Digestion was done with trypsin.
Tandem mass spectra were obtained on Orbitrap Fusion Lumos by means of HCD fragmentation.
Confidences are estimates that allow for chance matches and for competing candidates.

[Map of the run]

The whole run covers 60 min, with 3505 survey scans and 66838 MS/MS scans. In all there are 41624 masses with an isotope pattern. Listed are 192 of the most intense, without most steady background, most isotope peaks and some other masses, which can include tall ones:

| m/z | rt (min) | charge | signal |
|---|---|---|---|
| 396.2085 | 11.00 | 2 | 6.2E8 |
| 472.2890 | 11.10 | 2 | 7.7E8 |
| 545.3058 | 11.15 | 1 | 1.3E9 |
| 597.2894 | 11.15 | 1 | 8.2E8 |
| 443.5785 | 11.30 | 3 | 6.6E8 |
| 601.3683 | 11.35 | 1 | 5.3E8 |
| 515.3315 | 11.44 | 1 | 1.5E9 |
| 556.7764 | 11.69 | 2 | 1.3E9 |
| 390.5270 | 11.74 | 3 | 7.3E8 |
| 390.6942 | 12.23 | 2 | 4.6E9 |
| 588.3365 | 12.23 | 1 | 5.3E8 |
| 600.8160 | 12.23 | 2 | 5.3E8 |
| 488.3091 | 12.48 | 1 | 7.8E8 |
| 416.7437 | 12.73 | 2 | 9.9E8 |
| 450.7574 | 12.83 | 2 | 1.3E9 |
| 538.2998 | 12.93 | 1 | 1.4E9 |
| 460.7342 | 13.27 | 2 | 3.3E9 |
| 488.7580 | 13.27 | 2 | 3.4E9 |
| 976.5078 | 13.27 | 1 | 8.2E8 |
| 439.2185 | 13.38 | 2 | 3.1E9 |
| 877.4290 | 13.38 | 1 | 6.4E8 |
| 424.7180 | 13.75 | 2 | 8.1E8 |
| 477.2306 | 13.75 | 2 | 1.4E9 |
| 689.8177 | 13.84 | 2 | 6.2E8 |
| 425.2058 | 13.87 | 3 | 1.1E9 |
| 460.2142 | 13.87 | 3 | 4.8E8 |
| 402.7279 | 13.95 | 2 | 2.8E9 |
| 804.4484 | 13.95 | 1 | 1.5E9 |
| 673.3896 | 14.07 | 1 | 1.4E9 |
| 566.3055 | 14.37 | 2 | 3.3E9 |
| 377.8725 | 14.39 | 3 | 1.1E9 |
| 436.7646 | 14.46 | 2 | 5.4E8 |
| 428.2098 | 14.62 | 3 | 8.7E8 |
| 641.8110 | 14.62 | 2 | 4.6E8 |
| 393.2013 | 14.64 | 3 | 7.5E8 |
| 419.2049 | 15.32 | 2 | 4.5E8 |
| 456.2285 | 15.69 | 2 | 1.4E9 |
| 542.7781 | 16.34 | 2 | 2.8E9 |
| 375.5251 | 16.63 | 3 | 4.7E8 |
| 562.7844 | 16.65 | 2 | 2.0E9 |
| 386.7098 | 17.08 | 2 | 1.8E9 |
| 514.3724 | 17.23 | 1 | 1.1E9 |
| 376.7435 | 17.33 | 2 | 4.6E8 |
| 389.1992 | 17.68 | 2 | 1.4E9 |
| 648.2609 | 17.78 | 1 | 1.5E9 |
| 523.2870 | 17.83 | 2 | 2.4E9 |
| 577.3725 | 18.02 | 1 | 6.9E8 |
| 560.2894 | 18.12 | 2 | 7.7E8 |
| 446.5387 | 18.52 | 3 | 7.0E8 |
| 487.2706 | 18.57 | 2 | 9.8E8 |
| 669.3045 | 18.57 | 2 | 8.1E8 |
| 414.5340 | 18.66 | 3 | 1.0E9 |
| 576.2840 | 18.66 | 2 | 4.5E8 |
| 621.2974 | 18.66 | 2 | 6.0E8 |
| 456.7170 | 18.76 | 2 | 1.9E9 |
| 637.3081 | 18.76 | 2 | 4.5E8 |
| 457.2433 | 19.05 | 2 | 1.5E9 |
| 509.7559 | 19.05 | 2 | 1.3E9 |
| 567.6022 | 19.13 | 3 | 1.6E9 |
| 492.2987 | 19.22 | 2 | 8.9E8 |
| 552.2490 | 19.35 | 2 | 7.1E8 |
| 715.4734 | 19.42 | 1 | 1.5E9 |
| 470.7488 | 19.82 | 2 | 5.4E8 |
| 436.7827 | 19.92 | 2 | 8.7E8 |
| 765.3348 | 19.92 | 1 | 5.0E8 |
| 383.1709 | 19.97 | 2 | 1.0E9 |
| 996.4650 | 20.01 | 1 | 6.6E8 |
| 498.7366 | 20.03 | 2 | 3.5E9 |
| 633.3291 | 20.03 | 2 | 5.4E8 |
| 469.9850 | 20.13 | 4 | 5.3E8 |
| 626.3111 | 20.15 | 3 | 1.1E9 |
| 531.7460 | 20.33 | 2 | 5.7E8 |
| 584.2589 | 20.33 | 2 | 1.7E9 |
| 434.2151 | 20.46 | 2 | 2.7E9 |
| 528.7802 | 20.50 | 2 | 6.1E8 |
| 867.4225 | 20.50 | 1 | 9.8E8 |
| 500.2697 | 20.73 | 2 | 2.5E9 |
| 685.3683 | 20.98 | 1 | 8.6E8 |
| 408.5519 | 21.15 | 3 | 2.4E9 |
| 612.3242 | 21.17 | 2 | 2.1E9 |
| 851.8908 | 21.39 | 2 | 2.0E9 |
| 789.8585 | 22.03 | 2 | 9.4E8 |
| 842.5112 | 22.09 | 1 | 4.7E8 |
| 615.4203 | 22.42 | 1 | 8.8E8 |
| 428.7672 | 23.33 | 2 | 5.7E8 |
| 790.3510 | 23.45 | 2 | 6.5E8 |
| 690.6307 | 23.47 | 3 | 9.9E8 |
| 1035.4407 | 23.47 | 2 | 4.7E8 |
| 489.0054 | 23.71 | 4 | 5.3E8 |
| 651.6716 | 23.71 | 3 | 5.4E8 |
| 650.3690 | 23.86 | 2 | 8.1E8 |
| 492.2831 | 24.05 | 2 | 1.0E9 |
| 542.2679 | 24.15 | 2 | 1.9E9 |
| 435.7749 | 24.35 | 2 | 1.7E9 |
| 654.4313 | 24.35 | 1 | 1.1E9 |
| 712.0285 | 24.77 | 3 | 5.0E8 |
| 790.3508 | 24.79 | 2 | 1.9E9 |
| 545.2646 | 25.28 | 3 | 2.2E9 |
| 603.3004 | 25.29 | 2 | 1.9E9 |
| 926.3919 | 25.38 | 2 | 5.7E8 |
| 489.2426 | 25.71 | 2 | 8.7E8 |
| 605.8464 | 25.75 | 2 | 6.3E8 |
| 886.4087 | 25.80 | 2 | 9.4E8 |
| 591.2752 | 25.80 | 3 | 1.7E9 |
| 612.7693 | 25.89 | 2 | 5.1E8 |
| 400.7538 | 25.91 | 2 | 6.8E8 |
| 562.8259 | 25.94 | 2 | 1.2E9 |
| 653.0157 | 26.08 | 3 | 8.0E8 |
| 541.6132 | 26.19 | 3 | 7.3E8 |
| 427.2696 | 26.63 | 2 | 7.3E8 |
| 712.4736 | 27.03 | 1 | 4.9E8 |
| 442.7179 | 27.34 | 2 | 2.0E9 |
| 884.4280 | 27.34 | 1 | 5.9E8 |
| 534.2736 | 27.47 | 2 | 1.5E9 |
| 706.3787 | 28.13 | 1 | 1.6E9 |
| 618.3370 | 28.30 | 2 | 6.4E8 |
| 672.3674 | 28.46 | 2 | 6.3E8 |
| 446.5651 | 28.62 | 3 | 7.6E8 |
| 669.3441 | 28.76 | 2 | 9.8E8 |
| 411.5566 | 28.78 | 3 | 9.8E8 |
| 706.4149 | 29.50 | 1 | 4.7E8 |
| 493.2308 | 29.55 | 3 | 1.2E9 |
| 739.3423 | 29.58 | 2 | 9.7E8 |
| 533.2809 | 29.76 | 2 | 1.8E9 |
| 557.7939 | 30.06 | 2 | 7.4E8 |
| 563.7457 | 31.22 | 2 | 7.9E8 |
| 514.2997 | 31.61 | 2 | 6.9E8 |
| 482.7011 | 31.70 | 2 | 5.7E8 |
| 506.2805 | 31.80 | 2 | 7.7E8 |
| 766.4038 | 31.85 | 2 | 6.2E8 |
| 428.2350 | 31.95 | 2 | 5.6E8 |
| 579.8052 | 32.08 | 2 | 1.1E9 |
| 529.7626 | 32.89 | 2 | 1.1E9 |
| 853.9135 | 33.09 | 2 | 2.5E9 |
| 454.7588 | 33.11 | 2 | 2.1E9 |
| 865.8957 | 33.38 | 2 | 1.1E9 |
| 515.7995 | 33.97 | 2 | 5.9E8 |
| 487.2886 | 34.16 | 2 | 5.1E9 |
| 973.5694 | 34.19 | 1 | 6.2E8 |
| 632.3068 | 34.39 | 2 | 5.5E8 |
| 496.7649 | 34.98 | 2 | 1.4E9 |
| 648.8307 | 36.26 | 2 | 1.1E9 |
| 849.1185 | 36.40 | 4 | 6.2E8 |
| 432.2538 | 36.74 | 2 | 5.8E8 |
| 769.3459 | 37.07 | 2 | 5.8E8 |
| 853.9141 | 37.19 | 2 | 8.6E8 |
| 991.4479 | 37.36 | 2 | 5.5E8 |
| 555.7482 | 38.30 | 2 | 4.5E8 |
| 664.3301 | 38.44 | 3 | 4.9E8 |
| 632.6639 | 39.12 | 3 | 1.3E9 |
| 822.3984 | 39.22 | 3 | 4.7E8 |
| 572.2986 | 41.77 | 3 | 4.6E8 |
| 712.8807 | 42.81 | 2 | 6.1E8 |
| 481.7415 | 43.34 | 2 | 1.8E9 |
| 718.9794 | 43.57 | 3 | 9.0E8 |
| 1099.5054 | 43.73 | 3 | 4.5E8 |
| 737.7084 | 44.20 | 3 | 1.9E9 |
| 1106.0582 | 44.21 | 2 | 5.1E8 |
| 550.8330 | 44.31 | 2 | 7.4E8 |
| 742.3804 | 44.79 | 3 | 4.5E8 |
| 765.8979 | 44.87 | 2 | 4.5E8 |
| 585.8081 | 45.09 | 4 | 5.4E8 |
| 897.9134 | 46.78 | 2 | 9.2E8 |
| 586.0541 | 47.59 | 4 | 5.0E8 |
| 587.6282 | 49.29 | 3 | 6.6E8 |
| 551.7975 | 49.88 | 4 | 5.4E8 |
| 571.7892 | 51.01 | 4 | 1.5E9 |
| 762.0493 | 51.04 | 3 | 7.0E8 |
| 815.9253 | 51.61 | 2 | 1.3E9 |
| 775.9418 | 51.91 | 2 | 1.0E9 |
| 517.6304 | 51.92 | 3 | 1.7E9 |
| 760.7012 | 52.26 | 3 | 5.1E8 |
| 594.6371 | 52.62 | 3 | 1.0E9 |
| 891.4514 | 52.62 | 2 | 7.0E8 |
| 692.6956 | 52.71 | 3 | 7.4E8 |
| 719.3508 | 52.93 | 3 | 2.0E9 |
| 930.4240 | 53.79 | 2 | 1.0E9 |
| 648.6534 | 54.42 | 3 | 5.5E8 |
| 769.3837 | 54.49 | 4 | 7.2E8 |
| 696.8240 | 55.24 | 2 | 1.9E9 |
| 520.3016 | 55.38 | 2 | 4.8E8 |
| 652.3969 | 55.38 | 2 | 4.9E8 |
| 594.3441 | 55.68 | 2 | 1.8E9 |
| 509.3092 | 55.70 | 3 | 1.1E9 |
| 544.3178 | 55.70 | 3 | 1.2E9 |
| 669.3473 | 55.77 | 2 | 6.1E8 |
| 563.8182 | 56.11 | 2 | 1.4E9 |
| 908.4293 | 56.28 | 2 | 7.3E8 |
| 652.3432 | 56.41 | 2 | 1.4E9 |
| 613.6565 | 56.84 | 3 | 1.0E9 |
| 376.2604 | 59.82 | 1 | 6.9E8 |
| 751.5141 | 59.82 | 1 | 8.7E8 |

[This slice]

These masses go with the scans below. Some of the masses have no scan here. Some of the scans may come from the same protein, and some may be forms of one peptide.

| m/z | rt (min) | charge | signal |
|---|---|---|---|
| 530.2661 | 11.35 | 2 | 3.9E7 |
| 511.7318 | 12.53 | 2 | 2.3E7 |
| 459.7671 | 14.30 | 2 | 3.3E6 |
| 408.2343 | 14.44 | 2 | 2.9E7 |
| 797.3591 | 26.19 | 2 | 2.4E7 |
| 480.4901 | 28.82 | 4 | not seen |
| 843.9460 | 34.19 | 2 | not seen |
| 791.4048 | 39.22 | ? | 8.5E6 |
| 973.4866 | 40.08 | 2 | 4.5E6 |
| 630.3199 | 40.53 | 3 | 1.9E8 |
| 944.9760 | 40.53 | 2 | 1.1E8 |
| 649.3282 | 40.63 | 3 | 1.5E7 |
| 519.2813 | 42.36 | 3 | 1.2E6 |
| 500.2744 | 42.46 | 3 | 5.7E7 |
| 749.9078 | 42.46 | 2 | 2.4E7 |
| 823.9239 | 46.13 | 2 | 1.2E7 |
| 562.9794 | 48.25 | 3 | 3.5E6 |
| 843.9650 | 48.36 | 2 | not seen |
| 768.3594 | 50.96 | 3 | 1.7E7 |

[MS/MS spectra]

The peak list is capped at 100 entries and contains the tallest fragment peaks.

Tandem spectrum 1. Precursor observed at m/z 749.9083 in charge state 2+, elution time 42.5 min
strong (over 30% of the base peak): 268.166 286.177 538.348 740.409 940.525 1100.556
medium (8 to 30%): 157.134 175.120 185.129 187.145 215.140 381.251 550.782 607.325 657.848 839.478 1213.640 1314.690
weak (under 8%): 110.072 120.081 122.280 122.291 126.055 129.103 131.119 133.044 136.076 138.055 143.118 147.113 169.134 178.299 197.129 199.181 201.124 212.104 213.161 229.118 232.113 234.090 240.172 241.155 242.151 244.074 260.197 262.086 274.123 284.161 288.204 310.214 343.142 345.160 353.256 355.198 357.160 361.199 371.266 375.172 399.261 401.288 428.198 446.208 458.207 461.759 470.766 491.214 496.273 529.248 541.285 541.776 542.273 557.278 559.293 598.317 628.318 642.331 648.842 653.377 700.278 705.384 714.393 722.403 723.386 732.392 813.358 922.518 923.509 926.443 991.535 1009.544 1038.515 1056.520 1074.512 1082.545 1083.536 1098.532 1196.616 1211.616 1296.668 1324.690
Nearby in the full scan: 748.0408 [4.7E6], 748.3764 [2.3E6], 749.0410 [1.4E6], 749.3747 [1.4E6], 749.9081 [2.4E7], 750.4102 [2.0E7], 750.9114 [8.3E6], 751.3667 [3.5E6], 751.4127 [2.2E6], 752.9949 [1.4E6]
Candidates:
1. ALTIC[+57.0215]TVSDHILR | almost certain, 99%
Fragment ions: [(110.07, "Imm-H"), (133.04, "Imm-C(cam)"), (157.13, "a(2)"), (175.12, "y(1)"), (185.13, "b(2)"), (187.15, "internal LT-CO"), (197.13, "internal LT-H2O"), (201.12, "internal TV"), (215.14, "internal LT"), (234.09, "internal C[+57.0215]T-CO"), (244.07, "internal C[+57.0215]T-H2O"), (262.09, "internal C[+57.0215]T"), (268.17, "b(3)-H2O"), (274.12, "internal IC[+57.0215]"), (286.18, "b(3)"), (288.20, "y(2)"), (357.16, "internal TIC[+57.0215]-H2O"), (371.27, "a(4)"), (375.17, "internal TIC[+57.0215]"), (381.25, "b(4)-H2O"), (399.26, "b(4)"), (401.29, "y(3)"), (461.76, "y(8)-H2O^2+"), (470.77, "y(8)^2+"), (538.35, "y(4)"), (541.29, "b(5)-H2O"), (541.78, "y(9)-H2O^2+"), (542.27, "y(9)-NH3^2+"), (550.78, "y(9)^2+"), (559.29, "b(5)"), (598.32, "y(10)-H2O^2+"), (607.33, "y(10)^2+"), (642.33, "b(6)-H2O"), (648.84, "y(11)-H2O^2+"), (653.38, "y(5)"), (657.85, "y(11)^2+"), (705.38, "y(12)-H2O^2+"), (714.39, "y(12)^2+"), (722.40, "y(6)-H2O"), (723.39, "y(6)-NH3"), (740.41, "y(6)"), (839.48, "y(7)"), (922.52, "y(8)-H2O"), (940.53, "y(8)"), (1082.55, "y(9)-H2O"), (1083.54, "y(9)-NH3"), (1098.53, "b(10)"), (1100.56, "y(9)"), (1196.62, "y(10)-NH3"), (1211.62, "b(11)"), (1213.64, "y(10)"), (1296.67, "y(11)-H2O"), (1314.69, "y(11)"), (1324.69, "b(12)")]

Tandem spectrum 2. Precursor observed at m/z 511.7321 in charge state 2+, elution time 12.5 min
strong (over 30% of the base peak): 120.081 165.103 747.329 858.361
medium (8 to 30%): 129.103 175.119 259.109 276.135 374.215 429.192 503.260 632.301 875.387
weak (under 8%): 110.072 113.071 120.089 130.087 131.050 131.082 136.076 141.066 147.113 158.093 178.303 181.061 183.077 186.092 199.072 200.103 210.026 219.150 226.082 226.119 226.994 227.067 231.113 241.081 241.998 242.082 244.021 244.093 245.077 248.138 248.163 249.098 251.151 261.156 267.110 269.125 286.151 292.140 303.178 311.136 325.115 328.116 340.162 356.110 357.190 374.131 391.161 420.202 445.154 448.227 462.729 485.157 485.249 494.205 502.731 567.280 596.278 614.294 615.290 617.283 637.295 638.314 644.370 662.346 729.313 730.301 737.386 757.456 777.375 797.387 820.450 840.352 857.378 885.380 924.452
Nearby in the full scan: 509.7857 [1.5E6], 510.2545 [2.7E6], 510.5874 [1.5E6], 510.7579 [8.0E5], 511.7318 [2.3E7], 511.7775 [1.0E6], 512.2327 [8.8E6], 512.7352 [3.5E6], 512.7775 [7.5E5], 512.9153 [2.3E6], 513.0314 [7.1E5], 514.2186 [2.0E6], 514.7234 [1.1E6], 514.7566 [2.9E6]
Candidates:
1. FQDEEAQR | almost certain, 99%
Fragment ions: [(120.08, "Imm-F"), (158.09, "y(1)-NH3"), (175.12, "y(1)"), (200.10, "internal AQ"), (227.07, "internal DE-H2O"), (244.09, "internal QD"), (245.08, "internal DE"), (248.14, "a(2)"), (259.11, "b(2)-NH3"), (276.14, "b(2)"), (286.15, "y(2)-NH3"), (303.18, "y(2)"), (357.19, "y(3)-NH3"), (374.22, "y(3)"), (391.16, "b(3)"), (429.19, "y(7)-H2O^2+"), (485.25, "y(4)-H2O"), (502.73, "prec-H2O^2+"), (503.26, "y(4)"), (614.29, "y(5)-H2O"), (632.30, "y(5)"), (729.31, "y(6)-H2O"), (730.30, "y(6)-NH3"), (747.33, "y(6)"), (857.38, "y(7)-H2O"), (858.36, "y(7)-NH3"), (875.39, "y(7)")]

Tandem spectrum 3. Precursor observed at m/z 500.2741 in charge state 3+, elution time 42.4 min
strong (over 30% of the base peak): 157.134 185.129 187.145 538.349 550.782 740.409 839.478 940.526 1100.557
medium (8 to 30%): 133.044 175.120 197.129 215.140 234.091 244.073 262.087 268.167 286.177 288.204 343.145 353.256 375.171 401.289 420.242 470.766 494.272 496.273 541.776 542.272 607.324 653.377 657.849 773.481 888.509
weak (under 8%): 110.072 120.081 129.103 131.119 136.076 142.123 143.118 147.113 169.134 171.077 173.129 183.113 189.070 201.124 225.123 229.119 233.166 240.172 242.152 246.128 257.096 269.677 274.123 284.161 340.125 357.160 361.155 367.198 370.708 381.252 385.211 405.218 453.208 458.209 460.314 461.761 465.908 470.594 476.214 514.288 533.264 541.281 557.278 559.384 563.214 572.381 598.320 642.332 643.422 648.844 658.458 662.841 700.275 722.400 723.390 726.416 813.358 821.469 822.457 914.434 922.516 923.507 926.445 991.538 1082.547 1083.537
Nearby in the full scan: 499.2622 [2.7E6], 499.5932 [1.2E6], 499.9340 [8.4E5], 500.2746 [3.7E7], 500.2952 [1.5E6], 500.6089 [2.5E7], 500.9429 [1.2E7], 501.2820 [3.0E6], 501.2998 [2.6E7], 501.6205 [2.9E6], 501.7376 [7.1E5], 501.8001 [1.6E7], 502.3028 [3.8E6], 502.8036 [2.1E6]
Same neutral mass as scan 1, in a different charge state and at about the same time. The peaks in common include scan 1's y(6), y(7), y(8), y(8)^2+, y(9), y(9)^2+, y(10)^2+ and y(11)^2+.
Candidates:
1. ALTIC[+57.0215]TVSDHILR | almost certain, 99%
Fragment ions: [(110.07, "Imm-H"), (133.04, "Imm-C(cam)"), (157.13, "a(2)"), (173.13, "internal TV-CO"), (175.12, "y(1)"), (183.11, "internal TV-H2O"), (185.13, "b(2)"), (187.15, "internal LT-CO"), (197.13, "internal LT-H2O"), (201.12, "internal TV"), (215.14, "internal LT"), (234.09, "internal C[+57.0215]T-CO"), (246.13, "internal IC[+57.0215]-CO"), (262.09, "internal C[+57.0215]T"), (268.17, "b(3)-H2O"), (269.68, "y(4)^2+"), (274.12, "internal IC[+57.0215]"), (286.18, "b(3)"), (288.20, "y(2)"), (340.13, "internal SDH"), (343.15, "internal C[+57.0215]TV-H2O"), (357.16, "internal TIC[+57.0215]-H2O"), (361.16, "internal C[+57.0215]TV"), (370.71, "y(6)^2+"), (375.17, "internal TIC[+57.0215]"), (381.25, "b(4)-H2O"), (401.29, "y(3)"), (405.22, "y(10)^3+"), (420.24, "y(7)^2+"), (453.21, "internal SDHI"), (461.76, "y(8)-H2O^2+"), (470.77, "y(8)^2+"), (494.27, "prec-H2O^3+"), (538.35, "y(4)"), (541.28, "b(5)-H2O"), (541.78, "y(9)-H2O^2+"), (542.27, "y(9)-NH3^2+"), (550.78, "y(9)^2+"), (598.32, "y(10)-H2O^2+"), (607.32, "y(10)^2+"), (642.33, "b(6)-H2O"), (648.84, "y(11)-H2O^2+"), (653.38, "y(5)"), (657.85, "y(11)^2+"), (722.40, "y(6)-H2O"), (740.41, "y(6)"), (821.47, "y(7)-H2O"), (822.46, "y(7)-NH3"), (839.48, "y(7)"), (922.52, "y(8)-H2O"), (940.53, "y(8)"), (1082.55, "y(9)-H2O"), (1083.54, "y(9)-NH3"), (1100.56, "y(9)")]

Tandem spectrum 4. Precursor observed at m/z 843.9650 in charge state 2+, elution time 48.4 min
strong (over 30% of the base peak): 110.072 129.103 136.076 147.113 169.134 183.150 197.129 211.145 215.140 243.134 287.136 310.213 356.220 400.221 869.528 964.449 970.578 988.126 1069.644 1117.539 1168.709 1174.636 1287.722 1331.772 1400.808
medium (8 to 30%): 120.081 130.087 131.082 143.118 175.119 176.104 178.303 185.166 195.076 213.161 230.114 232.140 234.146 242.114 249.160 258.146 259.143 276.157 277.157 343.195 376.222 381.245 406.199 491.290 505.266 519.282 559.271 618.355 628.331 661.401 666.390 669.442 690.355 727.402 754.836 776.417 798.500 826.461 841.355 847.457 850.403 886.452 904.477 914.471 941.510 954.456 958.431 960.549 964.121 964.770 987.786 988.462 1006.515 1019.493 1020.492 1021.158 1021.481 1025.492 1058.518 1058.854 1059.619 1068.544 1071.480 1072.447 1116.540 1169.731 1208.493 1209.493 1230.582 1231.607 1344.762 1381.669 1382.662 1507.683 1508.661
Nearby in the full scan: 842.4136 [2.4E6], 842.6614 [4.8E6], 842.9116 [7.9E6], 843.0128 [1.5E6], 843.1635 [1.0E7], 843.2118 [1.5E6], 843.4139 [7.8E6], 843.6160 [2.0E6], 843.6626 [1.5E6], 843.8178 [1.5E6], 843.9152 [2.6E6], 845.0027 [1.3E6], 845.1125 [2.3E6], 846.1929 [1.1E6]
Candidates:
1. [+57.0215]-TQLIDVIADKADLSK | more likely than not, 70%
2. something else | less likely, 30%
Fragment ions: [(129.10, "y(1)-H2O"), (130.09, "y(1)-NH3"), (131.08, "a(1)"), (147.11, "y(1)"), (234.15, "y(2)"), (259.14, "a(2)"), (287.14, "b(2)"), (400.22, "b(3)"), (628.33, "b(5)"), (727.40, "b(6)"), (776.42, "y(7)"), (847.46, "y(8)"), (960.55, "y(9)"), (1059.62, "y(10)"), (1174.64, "y(11)"), (1287.72, "y(12)"), (1400.81, "y(13)")]

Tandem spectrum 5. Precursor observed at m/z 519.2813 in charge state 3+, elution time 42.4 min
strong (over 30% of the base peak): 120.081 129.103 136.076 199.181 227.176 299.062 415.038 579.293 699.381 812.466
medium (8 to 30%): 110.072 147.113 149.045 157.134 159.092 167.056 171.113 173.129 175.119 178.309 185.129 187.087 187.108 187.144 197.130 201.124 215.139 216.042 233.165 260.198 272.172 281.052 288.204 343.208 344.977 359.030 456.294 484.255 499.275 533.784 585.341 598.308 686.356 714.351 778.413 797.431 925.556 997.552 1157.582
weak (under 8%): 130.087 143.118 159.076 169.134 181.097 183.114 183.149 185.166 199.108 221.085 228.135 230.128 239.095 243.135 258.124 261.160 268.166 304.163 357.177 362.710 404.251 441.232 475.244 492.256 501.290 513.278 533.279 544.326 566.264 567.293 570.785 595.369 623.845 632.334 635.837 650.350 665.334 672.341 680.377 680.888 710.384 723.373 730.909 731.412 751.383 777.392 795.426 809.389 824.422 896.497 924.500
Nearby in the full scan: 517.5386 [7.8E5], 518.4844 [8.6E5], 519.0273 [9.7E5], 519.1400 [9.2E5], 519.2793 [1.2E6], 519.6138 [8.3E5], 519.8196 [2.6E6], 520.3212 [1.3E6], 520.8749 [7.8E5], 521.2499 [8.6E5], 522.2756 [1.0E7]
Against scan 1, the neutral mass is about 57.02 Da heavier. Recurring here: that scan's b(2), y(1) and y(2). Moved by the same mass, divided by the ion's charge: that scan's y(4) to 595.37, y(6) to 797.43, y(7) to 896.50, y(8) to 997.55, y(8)^2+ to 499.28.
Candidates:
1. ALTIC[+57.0215]TVSDH[+57.0215]ILR | more likely than not, 70%
2. something else | less likely, 30%
Fragment ions: [(110.07, "Imm-H"), (157.13, "a(2)"), (175.12, "y(1)"), (185.13, "b(2)"), (268.17, "b(3)-H2O"), (288.20, "y(2)"), (499.28, "y(8)^2+"), (513.28, "prec-H2O^3+"), (570.79, "y(9)-NH3^2+"), (579.29, "y(9)^2+"), (595.37, "y(4)"), (635.84, "y(10)^2+"), (686.36, "y(11)^2+"), (797.43, "y(6)"), (896.50, "y(7)"), (997.55, "y(8)"), (1157.58, "y(9)")]

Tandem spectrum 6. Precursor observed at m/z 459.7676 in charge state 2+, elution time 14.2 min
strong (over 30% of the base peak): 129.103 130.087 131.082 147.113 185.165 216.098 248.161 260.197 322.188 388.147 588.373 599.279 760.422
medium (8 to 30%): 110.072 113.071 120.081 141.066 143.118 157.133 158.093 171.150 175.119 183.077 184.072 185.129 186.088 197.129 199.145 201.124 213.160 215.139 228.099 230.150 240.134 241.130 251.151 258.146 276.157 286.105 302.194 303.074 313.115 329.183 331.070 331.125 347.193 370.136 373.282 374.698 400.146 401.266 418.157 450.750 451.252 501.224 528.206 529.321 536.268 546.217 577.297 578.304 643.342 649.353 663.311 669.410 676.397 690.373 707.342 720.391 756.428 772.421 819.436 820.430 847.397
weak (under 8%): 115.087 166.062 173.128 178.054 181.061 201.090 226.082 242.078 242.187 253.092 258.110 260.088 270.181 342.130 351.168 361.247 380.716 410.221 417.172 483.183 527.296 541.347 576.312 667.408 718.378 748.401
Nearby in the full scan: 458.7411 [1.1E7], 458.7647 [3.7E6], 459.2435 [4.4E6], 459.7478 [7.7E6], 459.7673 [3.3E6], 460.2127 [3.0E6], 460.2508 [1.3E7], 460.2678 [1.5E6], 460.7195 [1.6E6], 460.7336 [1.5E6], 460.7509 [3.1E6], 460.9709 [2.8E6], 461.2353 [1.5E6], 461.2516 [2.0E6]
Candidates:
1. VVALTGSSGK | highly likely, 90%
Fragment ions: [(129.10, "y(1)-H2O"), (130.09, "y(1)-NH3"), (147.11, "y(1)"), (171.15, "a(2)"), (199.15, "b(2)"), (242.19, "a(3)"), (270.18, "b(3)"), (451.25, "prec-NH3^2+"), (536.27, "y(6)"), (649.35, "y(7)"), (720.39, "y(8)"), (772.42, "b(9)")]

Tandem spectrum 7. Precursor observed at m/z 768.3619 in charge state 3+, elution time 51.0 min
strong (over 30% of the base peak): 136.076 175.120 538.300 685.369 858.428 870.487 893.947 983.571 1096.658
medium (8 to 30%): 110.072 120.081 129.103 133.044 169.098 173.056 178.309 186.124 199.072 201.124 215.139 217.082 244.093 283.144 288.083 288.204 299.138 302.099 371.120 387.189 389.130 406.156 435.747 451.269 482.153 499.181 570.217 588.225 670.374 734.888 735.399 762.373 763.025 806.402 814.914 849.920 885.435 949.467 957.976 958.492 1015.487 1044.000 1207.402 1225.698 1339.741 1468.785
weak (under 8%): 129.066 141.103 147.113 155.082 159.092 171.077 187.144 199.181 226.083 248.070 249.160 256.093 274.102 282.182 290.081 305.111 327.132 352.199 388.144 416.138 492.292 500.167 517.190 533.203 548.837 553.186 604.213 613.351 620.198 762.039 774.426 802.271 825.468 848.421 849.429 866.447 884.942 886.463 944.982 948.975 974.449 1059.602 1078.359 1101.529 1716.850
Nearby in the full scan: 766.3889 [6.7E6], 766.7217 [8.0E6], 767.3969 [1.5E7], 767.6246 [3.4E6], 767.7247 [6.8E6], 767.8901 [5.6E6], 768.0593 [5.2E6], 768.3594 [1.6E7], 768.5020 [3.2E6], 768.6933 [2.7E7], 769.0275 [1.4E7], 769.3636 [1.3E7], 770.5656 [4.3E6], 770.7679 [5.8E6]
Candidates: unassigned

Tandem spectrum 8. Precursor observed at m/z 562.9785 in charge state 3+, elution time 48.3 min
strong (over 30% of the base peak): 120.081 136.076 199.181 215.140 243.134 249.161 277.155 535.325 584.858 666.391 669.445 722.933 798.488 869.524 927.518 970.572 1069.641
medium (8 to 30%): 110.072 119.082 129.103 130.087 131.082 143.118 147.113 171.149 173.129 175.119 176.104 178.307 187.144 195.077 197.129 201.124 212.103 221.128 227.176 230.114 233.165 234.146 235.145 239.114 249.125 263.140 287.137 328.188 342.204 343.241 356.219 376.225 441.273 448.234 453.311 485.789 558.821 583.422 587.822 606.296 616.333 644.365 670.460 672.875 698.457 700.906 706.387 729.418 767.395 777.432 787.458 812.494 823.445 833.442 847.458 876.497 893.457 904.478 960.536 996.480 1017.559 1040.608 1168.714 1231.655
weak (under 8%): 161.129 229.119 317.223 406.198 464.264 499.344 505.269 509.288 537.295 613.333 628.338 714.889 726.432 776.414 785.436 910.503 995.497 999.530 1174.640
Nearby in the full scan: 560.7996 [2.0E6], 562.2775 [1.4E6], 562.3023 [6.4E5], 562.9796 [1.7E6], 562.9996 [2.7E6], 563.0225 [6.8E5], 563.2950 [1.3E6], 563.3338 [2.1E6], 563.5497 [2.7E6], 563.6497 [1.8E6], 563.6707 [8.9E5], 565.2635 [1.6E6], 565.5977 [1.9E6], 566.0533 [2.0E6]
Candidates:
1. TQLIDVIAD[+57.0215]KADLSK | less likely, 25%
2. TQLIDVIADKAD[+57.0215]LSK | less likely, 10%
3. something else | more likely than not, 65%
Positional isomers that this scan does not fully resolve.
Fragment ions for the leading candidate: [(129.10, "y(1)-H2O"), (130.09, "y(1)-NH3"), (147.11, "y(1)"), (212.10, "b(2)-H2O"), (230.11, "b(2)"), (234.15, "y(2)"), (509.29, "y(9)^2+"), (558.82, "y(10)^2+"), (616.33, "y(11)^2+"), (644.37, "y(6)-NH3"), (672.88, "y(12)^2+"), (729.42, "y(13)^2+"), (833.44, "y(7)"), (904.48, "y(8)"), (1017.56, "y(9)"), (1231.66, "y(11)")]

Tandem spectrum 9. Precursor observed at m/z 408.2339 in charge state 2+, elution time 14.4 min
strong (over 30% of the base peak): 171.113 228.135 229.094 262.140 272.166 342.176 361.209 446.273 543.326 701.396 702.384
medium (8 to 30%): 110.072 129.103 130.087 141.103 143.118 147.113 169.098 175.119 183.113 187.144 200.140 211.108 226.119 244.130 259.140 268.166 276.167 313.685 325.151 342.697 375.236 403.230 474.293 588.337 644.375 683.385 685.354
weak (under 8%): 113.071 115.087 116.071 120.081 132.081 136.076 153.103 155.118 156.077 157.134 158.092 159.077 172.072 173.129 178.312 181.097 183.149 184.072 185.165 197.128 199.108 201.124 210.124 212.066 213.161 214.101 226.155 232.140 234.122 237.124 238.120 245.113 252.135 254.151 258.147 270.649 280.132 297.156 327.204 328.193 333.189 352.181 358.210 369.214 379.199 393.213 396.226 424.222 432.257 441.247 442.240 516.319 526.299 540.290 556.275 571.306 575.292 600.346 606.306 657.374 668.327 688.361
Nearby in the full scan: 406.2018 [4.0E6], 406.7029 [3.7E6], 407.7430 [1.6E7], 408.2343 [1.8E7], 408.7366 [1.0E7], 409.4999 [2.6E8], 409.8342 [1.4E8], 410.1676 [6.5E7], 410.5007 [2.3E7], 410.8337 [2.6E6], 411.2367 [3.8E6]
Candidates:
1. INNLVDK | almost certain, 99%
Fragment ions: [(129.10, "y(1)-H2O"), (130.09, "y(1)-NH3"), (147.11, "y(1)"), (200.14, "a(2)"), (210.12, "b(2)-H2O"), (211.11, "b(2)-NH3"), (228.14, "b(2)"), (244.13, "y(2)-H2O"), (245.11, "y(2)-NH3"), (262.14, "y(2)"), (325.15, "b(3)-NH3"), (327.20, "internal NLV"), (342.18, "b(3)"), (361.21, "y(3)"), (441.25, "internal NNLV"), (474.29, "y(4)"), (571.31, "y(5)-NH3"), (588.34, "y(5)"), (685.35, "y(6)-NH3"), (702.38, "y(6)")]
Probably mixed in: IGTPAVTR (2+), giving b(2) 171.11, y(1) 175.12, y(2) 276.17, b(4) 369.21, y(3) 375.24, y(4) 446.27, y(5) 543.33, y(6) 644.38, y(7) 701.40

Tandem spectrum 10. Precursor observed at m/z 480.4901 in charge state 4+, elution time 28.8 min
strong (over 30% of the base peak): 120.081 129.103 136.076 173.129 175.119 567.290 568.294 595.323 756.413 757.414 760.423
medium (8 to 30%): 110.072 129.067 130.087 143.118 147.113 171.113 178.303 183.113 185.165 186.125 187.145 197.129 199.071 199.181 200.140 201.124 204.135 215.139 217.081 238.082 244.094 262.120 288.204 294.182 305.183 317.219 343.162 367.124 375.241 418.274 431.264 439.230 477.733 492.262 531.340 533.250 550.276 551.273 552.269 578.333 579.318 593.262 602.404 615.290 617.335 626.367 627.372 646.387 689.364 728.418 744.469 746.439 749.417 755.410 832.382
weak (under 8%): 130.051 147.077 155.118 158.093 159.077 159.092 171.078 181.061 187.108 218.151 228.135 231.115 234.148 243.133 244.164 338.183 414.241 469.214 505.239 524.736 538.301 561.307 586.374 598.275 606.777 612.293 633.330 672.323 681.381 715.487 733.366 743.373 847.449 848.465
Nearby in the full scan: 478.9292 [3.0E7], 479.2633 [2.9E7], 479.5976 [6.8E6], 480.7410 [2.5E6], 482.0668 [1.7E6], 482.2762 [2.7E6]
Candidates:
1. KYEGDKSEQFQFNIGK selected as M+1 | almost certain, 99%
Fragment ions: [(120.08, "Imm-F"), (129.10, "y(1)-H2O"), (130.09, "y(1)-NH3"), (136.08, "Imm-Y"), (147.11, "y(1)"), (186.13, "y(2)-H2O"), (187.11, "y(2)-NH3"), (204.14, "y(2)"), (317.22, "y(3)"), (414.24, "y(4)-NH3"), (431.26, "y(4)"), (469.21, "b(8)^2+"), (524.74, "b(9)-NH3^2+"), (533.25, "b(9)^2+"), (561.31, "y(5)-NH3"), (578.33, "y(5)"), (593.26, "b(5)"), (598.28, "b(10)-NH3^2+"), (606.78, "b(10)^2+"), (689.36, "y(6)-NH3")]

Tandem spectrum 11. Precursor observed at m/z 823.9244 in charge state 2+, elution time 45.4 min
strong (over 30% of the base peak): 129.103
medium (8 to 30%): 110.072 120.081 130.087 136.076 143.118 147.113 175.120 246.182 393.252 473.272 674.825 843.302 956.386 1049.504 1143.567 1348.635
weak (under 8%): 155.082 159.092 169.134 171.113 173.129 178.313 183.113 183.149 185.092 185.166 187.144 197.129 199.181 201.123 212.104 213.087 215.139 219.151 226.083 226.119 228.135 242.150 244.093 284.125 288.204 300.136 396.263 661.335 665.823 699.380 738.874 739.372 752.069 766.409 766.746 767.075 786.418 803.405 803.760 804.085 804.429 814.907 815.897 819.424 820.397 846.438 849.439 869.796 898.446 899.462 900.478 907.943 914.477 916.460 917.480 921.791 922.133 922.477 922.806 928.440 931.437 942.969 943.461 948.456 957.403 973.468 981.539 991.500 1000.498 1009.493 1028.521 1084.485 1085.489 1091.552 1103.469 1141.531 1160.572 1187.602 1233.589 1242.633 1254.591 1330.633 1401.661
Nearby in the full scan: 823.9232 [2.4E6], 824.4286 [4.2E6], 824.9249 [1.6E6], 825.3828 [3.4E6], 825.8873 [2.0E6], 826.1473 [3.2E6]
Candidates:
1. GLAYVDELSPE[+57.0215]QIR | about even, 40%
2. something else | about even, 60%
Fragment ions: [(136.08, "Imm-Y"), (143.12, "a(2)"), (171.11, "b(2)"), (175.12, "y(1)"), (242.15, "b(3)"), (288.20, "y(2)"), (699.38, "y(5)"), (738.87, "y(12)^2+"), (739.37, "y(12)^2+ M+1"), (786.42, "y(6)"), (1143.57, "y(9)"), (1242.63, "y(10)")]

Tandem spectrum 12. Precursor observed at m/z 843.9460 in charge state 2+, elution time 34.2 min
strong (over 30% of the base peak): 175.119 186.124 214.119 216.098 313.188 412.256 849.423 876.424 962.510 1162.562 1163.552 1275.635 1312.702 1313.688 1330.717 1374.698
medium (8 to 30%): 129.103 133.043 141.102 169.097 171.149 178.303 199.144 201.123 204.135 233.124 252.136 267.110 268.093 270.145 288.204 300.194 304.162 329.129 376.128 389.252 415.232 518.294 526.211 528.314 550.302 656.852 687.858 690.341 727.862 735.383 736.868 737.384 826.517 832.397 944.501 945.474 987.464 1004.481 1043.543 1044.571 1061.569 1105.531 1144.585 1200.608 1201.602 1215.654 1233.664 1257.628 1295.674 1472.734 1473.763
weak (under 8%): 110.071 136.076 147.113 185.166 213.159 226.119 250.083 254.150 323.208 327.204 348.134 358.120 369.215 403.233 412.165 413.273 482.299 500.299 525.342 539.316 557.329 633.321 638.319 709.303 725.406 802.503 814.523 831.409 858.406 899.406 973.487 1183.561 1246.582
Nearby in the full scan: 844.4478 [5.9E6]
Candidates:
1. NVVVLGTQWGDEGKGK | almost certain, 99%
Fragment ions: [(129.10, "y(1)-H2O"), (147.11, "y(1)"), (186.12, "a(2)"), (204.14, "y(2)"), (214.12, "b(2)"), (313.19, "b(3)"), (389.25, "y(4)"), (412.26, "b(4)"), (518.29, "y(5)"), (525.34, "b(5)"), (633.32, "y(6)"), (638.32, "y(12)^2+"), (687.86, "y(13)^2+"), (690.34, "y(7)"), (737.38, "y(14)^2+"), (858.41, "y(8)-H2O"), (876.42, "y(8)"), (987.46, "y(9)-NH3"), (1004.48, "y(9)"), (1105.53, "y(10)"), (1162.56, "y(11)"), (1257.63, "y(12)-H2O"), (1275.64, "y(12)"), (1374.70, "y(13)"), (1473.76, "y(14)")]

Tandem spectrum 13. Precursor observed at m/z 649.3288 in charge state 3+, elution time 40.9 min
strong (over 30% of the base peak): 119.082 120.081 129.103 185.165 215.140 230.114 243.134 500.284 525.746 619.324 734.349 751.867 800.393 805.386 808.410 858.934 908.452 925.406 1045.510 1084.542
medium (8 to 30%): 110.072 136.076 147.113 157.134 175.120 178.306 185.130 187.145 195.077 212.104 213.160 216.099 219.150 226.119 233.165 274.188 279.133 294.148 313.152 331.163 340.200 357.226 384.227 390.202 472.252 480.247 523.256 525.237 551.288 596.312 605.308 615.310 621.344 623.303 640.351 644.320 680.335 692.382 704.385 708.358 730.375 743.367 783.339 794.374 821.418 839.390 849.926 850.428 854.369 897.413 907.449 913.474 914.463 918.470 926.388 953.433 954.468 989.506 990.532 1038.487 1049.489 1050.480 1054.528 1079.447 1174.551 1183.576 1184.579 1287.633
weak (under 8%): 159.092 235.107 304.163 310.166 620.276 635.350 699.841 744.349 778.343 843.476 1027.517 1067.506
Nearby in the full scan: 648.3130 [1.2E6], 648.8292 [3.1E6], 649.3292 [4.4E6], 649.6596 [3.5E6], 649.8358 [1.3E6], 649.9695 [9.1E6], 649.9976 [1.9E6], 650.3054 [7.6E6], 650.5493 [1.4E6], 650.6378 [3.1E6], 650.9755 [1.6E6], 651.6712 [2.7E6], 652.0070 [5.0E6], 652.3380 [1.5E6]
Candidates:
1. TQTLSQLEHSE[+57.0215]AFIER | about even, 50%
2. TQTLSQLEHSEAFIE[+57.0215]R | less likely, 15%
3. something else | less likely, 35%
Positional isomers that this scan does not fully resolve.
Fragment ions for the leading candidate: [(110.07, "Imm-H"), (120.08, "Imm-F"), (175.12, "y(1)"), (212.10, "b(2)-H2O"), (230.11, "b(2)"), (304.16, "y(2)"), (313.15, "b(3)-H2O"), (331.16, "b(3)"), (390.20, "internal FIE"), (523.26, "y(8)^2+"), (635.35, "y(5)"), (644.32, "y(10)^2+"), (699.84, "y(11)-NH3^2+"), (708.36, "y(11)^2+"), (751.87, "y(12)^2+"), (808.41, "y(13)^2+"), (821.42, "y(6)"), (849.93, "y(14)-H2O^2+"), (850.43, "y(14)-NH3^2+"), (858.93, "y(14)^2+"), (908.45, "y(7)"), (1045.51, "y(8)"), (1174.55, "y(9)"), (1287.63, "y(10)")]

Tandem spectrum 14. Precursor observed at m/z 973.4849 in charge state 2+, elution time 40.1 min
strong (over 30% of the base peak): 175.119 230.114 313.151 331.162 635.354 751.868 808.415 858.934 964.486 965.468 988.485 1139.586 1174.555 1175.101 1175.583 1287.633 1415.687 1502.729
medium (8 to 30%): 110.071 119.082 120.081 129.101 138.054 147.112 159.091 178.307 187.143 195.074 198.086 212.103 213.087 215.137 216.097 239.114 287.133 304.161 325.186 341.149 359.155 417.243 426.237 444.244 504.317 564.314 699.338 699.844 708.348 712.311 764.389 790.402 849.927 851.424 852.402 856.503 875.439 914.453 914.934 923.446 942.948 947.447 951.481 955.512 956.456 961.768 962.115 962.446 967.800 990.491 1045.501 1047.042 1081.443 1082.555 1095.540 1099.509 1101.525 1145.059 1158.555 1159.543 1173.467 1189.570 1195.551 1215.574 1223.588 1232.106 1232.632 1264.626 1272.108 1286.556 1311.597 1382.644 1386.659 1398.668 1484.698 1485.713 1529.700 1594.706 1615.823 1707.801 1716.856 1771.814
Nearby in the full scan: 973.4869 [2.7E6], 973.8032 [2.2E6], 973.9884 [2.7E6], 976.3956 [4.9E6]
Candidates:
1. TQTLSQLE[+57.0215]HSEAFIER | about even, 60%
2. TQTLSQLEH[+57.0215]SEAFIER | less likely, 10%
3. something else | less likely, 30%
Positional isomers that this scan does not fully resolve.
Fragment ions for the leading candidate: [(110.07, "Imm-H"), (120.08, "Imm-F"), (175.12, "y(1)"), (187.14, "internal TL-CO"), (198.09, "internal SQ-H2O"), (212.10, "b(2)-H2O"), (213.09, "b(2)-NH3"), (215.14, "internal TL"), (216.10, "internal SQ"), (230.11, "b(2)"), (287.13, "y(2)-NH3"), (304.16, "y(2)"), (313.15, "b(3)-H2O"), (331.16, "b(3)"), (417.24, "y(3)"), (426.24, "b(4)-H2O"), (444.24, "b(4)"), (564.31, "y(4)"), (635.35, "y(5)"), (699.34, "y(11)-H2O^2+"), (699.84, "y(11)-NH3^2+"), (708.35, "y(11)^2+"), (751.87, "y(12)^2+"), (764.39, "y(6)"), (808.42, "y(13)^2+"), (849.93, "y(14)-H2O^2+"), (851.42, "y(7)"), (858.93, "y(14)^2+"), (914.45, "y(15)-NH3^2+"), (964.49, "prec-H2O^2+"), (988.49, "y(8)"), (1095.54, "b(9)"), (1174.56, "y(9)"), (1287.63, "y(10)"), (1311.60, "b(11)"), (1382.64, "b(12)"), (1398.67, "y(11)-NH3"), (1415.69, "y(11)"), (1484.70, "y(12)-H2O"), (1485.71, "y(12)-NH3"), (1502.73, "y(12)"), (1529.70, "b(13)"), (1615.82, "y(13)"), (1716.86, "y(14)")]

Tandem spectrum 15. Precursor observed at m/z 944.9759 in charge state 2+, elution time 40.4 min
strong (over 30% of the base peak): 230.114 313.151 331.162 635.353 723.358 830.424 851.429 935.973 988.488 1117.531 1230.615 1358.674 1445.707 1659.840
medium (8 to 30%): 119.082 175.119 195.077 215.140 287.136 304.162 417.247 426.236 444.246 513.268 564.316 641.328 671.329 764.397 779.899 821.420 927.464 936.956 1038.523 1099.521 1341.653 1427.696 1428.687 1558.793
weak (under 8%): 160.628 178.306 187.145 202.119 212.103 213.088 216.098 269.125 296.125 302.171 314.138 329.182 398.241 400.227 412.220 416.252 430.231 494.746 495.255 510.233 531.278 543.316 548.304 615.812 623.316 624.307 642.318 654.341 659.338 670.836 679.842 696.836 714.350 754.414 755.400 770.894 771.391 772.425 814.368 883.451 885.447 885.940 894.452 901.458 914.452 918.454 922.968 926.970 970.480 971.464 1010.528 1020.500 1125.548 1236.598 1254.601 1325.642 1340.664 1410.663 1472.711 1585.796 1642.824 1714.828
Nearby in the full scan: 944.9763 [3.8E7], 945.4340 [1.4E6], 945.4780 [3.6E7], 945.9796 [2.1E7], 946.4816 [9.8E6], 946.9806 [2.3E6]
Candidates:
1. TQTLSQLEHSEAFIER | almost certain, 99%
Fragment ions: [(175.12, "y(1)"), (187.15, "internal TL-CO"), (202.12, "a(2)"), (212.10, "b(2)-H2O"), (213.09, "b(2)-NH3"), (215.14, "internal TL"), (216.10, "internal SQ"), (230.11, "b(2)"), (287.14, "y(2)-NH3"), (302.17, "internal TLS"), (304.16, "y(2)"), (313.15, "b(3)-H2O"), (314.14, "b(3)-NH3"), (329.18, "internal LSQ"), (331.16, "b(3)"), (416.25, "a(4)"), (417.25, "y(3)"), (426.24, "b(4)-H2O"), (430.23, "internal QTLS"), (444.25, "b(4)"), (494.75, "y(8)^2+"), (513.27, "b(5)-H2O"), (531.28, "b(5)"), (564.32, "y(4)"), (615.81, "y(10)^2+"), (635.35, "y(5)"), (641.33, "b(6)-H2O"), (659.34, "b(6)"), (670.84, "y(11)-H2O^2+"), (671.33, "y(11)-NH3^2+"), (679.84, "y(11)^2+"), (714.35, "y(12)-H2O^2+"), (723.36, "y(12)^2+"), (754.41, "b(7)-H2O"), (755.40, "b(7)-NH3"), (764.40, "y(6)"), (770.89, "y(13)-H2O^2+"), (771.39, "y(13)-NH3^2+"), (772.43, "b(7)"), (779.90, "y(13)^2+"), (821.42, "y(14)-H2O^2+"), (830.42, "y(14)^2+"), (851.43, "y(7)"), (883.45, "b(8)-H2O"), (885.45, "y(15)-H2O^2+"), (885.94, "y(15)-NH3^2+"), (894.45, "y(15)^2+"), (901.46, "b(8)"), (935.97, "prec-H2O^2+"), (970.48, "y(8)-H2O"), (971.46, "y(8)-NH3"), (988.49, "y(8)"), (1010.53, "a(9)"), (1038.52, "b(9)"), (1099.52, "y(9)-H2O"), (1117.53, "y(9)"), (1125.55, "b(10)"), (1230.62, "y(10)"), (1236.60, "b(11)-H2O"), (1254.60, "b(11)"), (1325.64, "b(12)"), (1340.66, "y(11)-H2O"), (1341.65, "y(11)-NH3"), (1358.67, "y(11)"), (1427.70, "y(12)-H2O"), (1428.69, "y(12)-NH3"), (1445.71, "y(12)"), (1472.71, "b(13)"), (1558.79, "y(13)"), (1585.80, "b(14)"), (1642.82, "y(14)-NH3"), (1659.84, "y(14)"), (1714.83, "b(15)")]

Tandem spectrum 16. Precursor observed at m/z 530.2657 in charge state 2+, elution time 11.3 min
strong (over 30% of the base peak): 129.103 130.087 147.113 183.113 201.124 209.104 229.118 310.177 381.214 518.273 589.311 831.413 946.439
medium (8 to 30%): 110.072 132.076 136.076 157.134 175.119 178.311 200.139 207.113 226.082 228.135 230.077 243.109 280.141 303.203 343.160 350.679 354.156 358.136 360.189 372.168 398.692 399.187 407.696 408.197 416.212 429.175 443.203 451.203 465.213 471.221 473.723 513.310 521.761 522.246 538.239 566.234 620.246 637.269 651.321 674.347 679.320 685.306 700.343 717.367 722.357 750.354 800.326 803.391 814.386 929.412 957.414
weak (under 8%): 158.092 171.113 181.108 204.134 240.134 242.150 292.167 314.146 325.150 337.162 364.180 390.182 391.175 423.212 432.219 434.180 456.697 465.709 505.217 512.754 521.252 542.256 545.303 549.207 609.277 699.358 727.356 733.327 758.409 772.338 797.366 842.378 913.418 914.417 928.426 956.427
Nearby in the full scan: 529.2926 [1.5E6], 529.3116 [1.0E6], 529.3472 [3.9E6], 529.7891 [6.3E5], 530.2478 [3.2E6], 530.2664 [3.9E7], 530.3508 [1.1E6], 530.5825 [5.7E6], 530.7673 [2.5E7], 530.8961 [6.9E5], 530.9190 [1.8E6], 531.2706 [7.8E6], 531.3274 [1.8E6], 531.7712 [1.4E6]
Candidates:
1. LDNQAHAYK | almost certain, 99%
Fragment ions: [(110.07, "Imm-H"), (129.10, "y(1)-H2O"), (130.09, "y(1)-NH3"), (136.08, "Imm-Y"), (147.11, "y(1)"), (181.11, "internal AH-CO"), (201.12, "a(2)"), (209.10, "internal AH"), (229.12, "b(2)"), (230.08, "internal DN"), (243.11, "internal NQ"), (280.14, "internal AHA"), (292.17, "y(2)-H2O"), (310.18, "y(2)"), (314.15, "internal NQA"), (325.15, "b(3)-H2O"), (337.16, "internal QAH"), (343.16, "b(3)"), (350.68, "y(6)-NH3^2+"), (358.14, "internal DNQ"), (372.17, "internal HAY"), (381.21, "y(3)"), (407.70, "y(7)-NH3^2+"), (408.20, "internal QAHA"), (416.21, "y(7)^2+"), (429.18, "internal DNQA"), (443.20, "internal AHAY"), (451.20, "internal NQAH"), (465.21, "y(8)-NH3^2+"), (471.22, "b(4)"), (473.72, "y(8)^2+"), (518.27, "y(4)"), (542.26, "b(5)"), (589.31, "y(5)"), (651.32, "a(6)"), (679.32, "b(6)"), (700.34, "y(6)-NH3"), (717.37, "y(6)"), (722.36, "a(7)"), (733.33, "b(7)-NH3"), (750.35, "b(7)"), (814.39, "y(7)-NH3"), (831.41, "y(7)"), (913.42, "b(8)"), (914.42, "b(8) M+1"), (928.43, "y(8)-H2O"), (929.41, "y(8)-NH3"), (946.44, "y(8)")]

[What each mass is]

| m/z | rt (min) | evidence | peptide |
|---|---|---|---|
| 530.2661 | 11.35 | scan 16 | LDNQAHAYK |
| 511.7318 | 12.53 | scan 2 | FQDEEAQR |
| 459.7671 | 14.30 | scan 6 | VVALTGSSGK |
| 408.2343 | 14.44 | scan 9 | INNLVDK |
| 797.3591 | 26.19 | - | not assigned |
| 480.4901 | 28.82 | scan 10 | KYEGDKSEQFQFNIGK selected as M+1 |
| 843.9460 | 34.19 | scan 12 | NVVVLGTQWGDEGKGK |
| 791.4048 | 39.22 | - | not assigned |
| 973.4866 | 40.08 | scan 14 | TQTLSQLE[+57.0215]HSEAFIER (uncertain) |
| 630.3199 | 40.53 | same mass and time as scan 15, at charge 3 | TQTLSQLEHSEAFIER |
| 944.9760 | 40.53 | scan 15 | TQTLSQLEHSEAFIER |
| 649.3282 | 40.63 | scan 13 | TQTLSQLEHSE[+57.0215]AFIER (uncertain) |
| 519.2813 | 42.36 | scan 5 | ALTIC[+57.0215]TVSDH[+57.0215]ILR (uncertain) |
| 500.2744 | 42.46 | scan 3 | ALTIC[+57.0215]TVSDHILR |
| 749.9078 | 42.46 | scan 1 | ALTIC[+57.0215]TVSDHILR |
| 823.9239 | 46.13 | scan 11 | GLAYVDELSPE[+57.0215]QIR (only a guess) |
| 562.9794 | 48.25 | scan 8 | TQLIDVIAD[+57.0215]KADLSK (only a guess) |
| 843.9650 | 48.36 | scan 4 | [+57.0215]-TQLIDVIADKADLSK (uncertain) |
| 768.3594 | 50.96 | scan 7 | not assigned |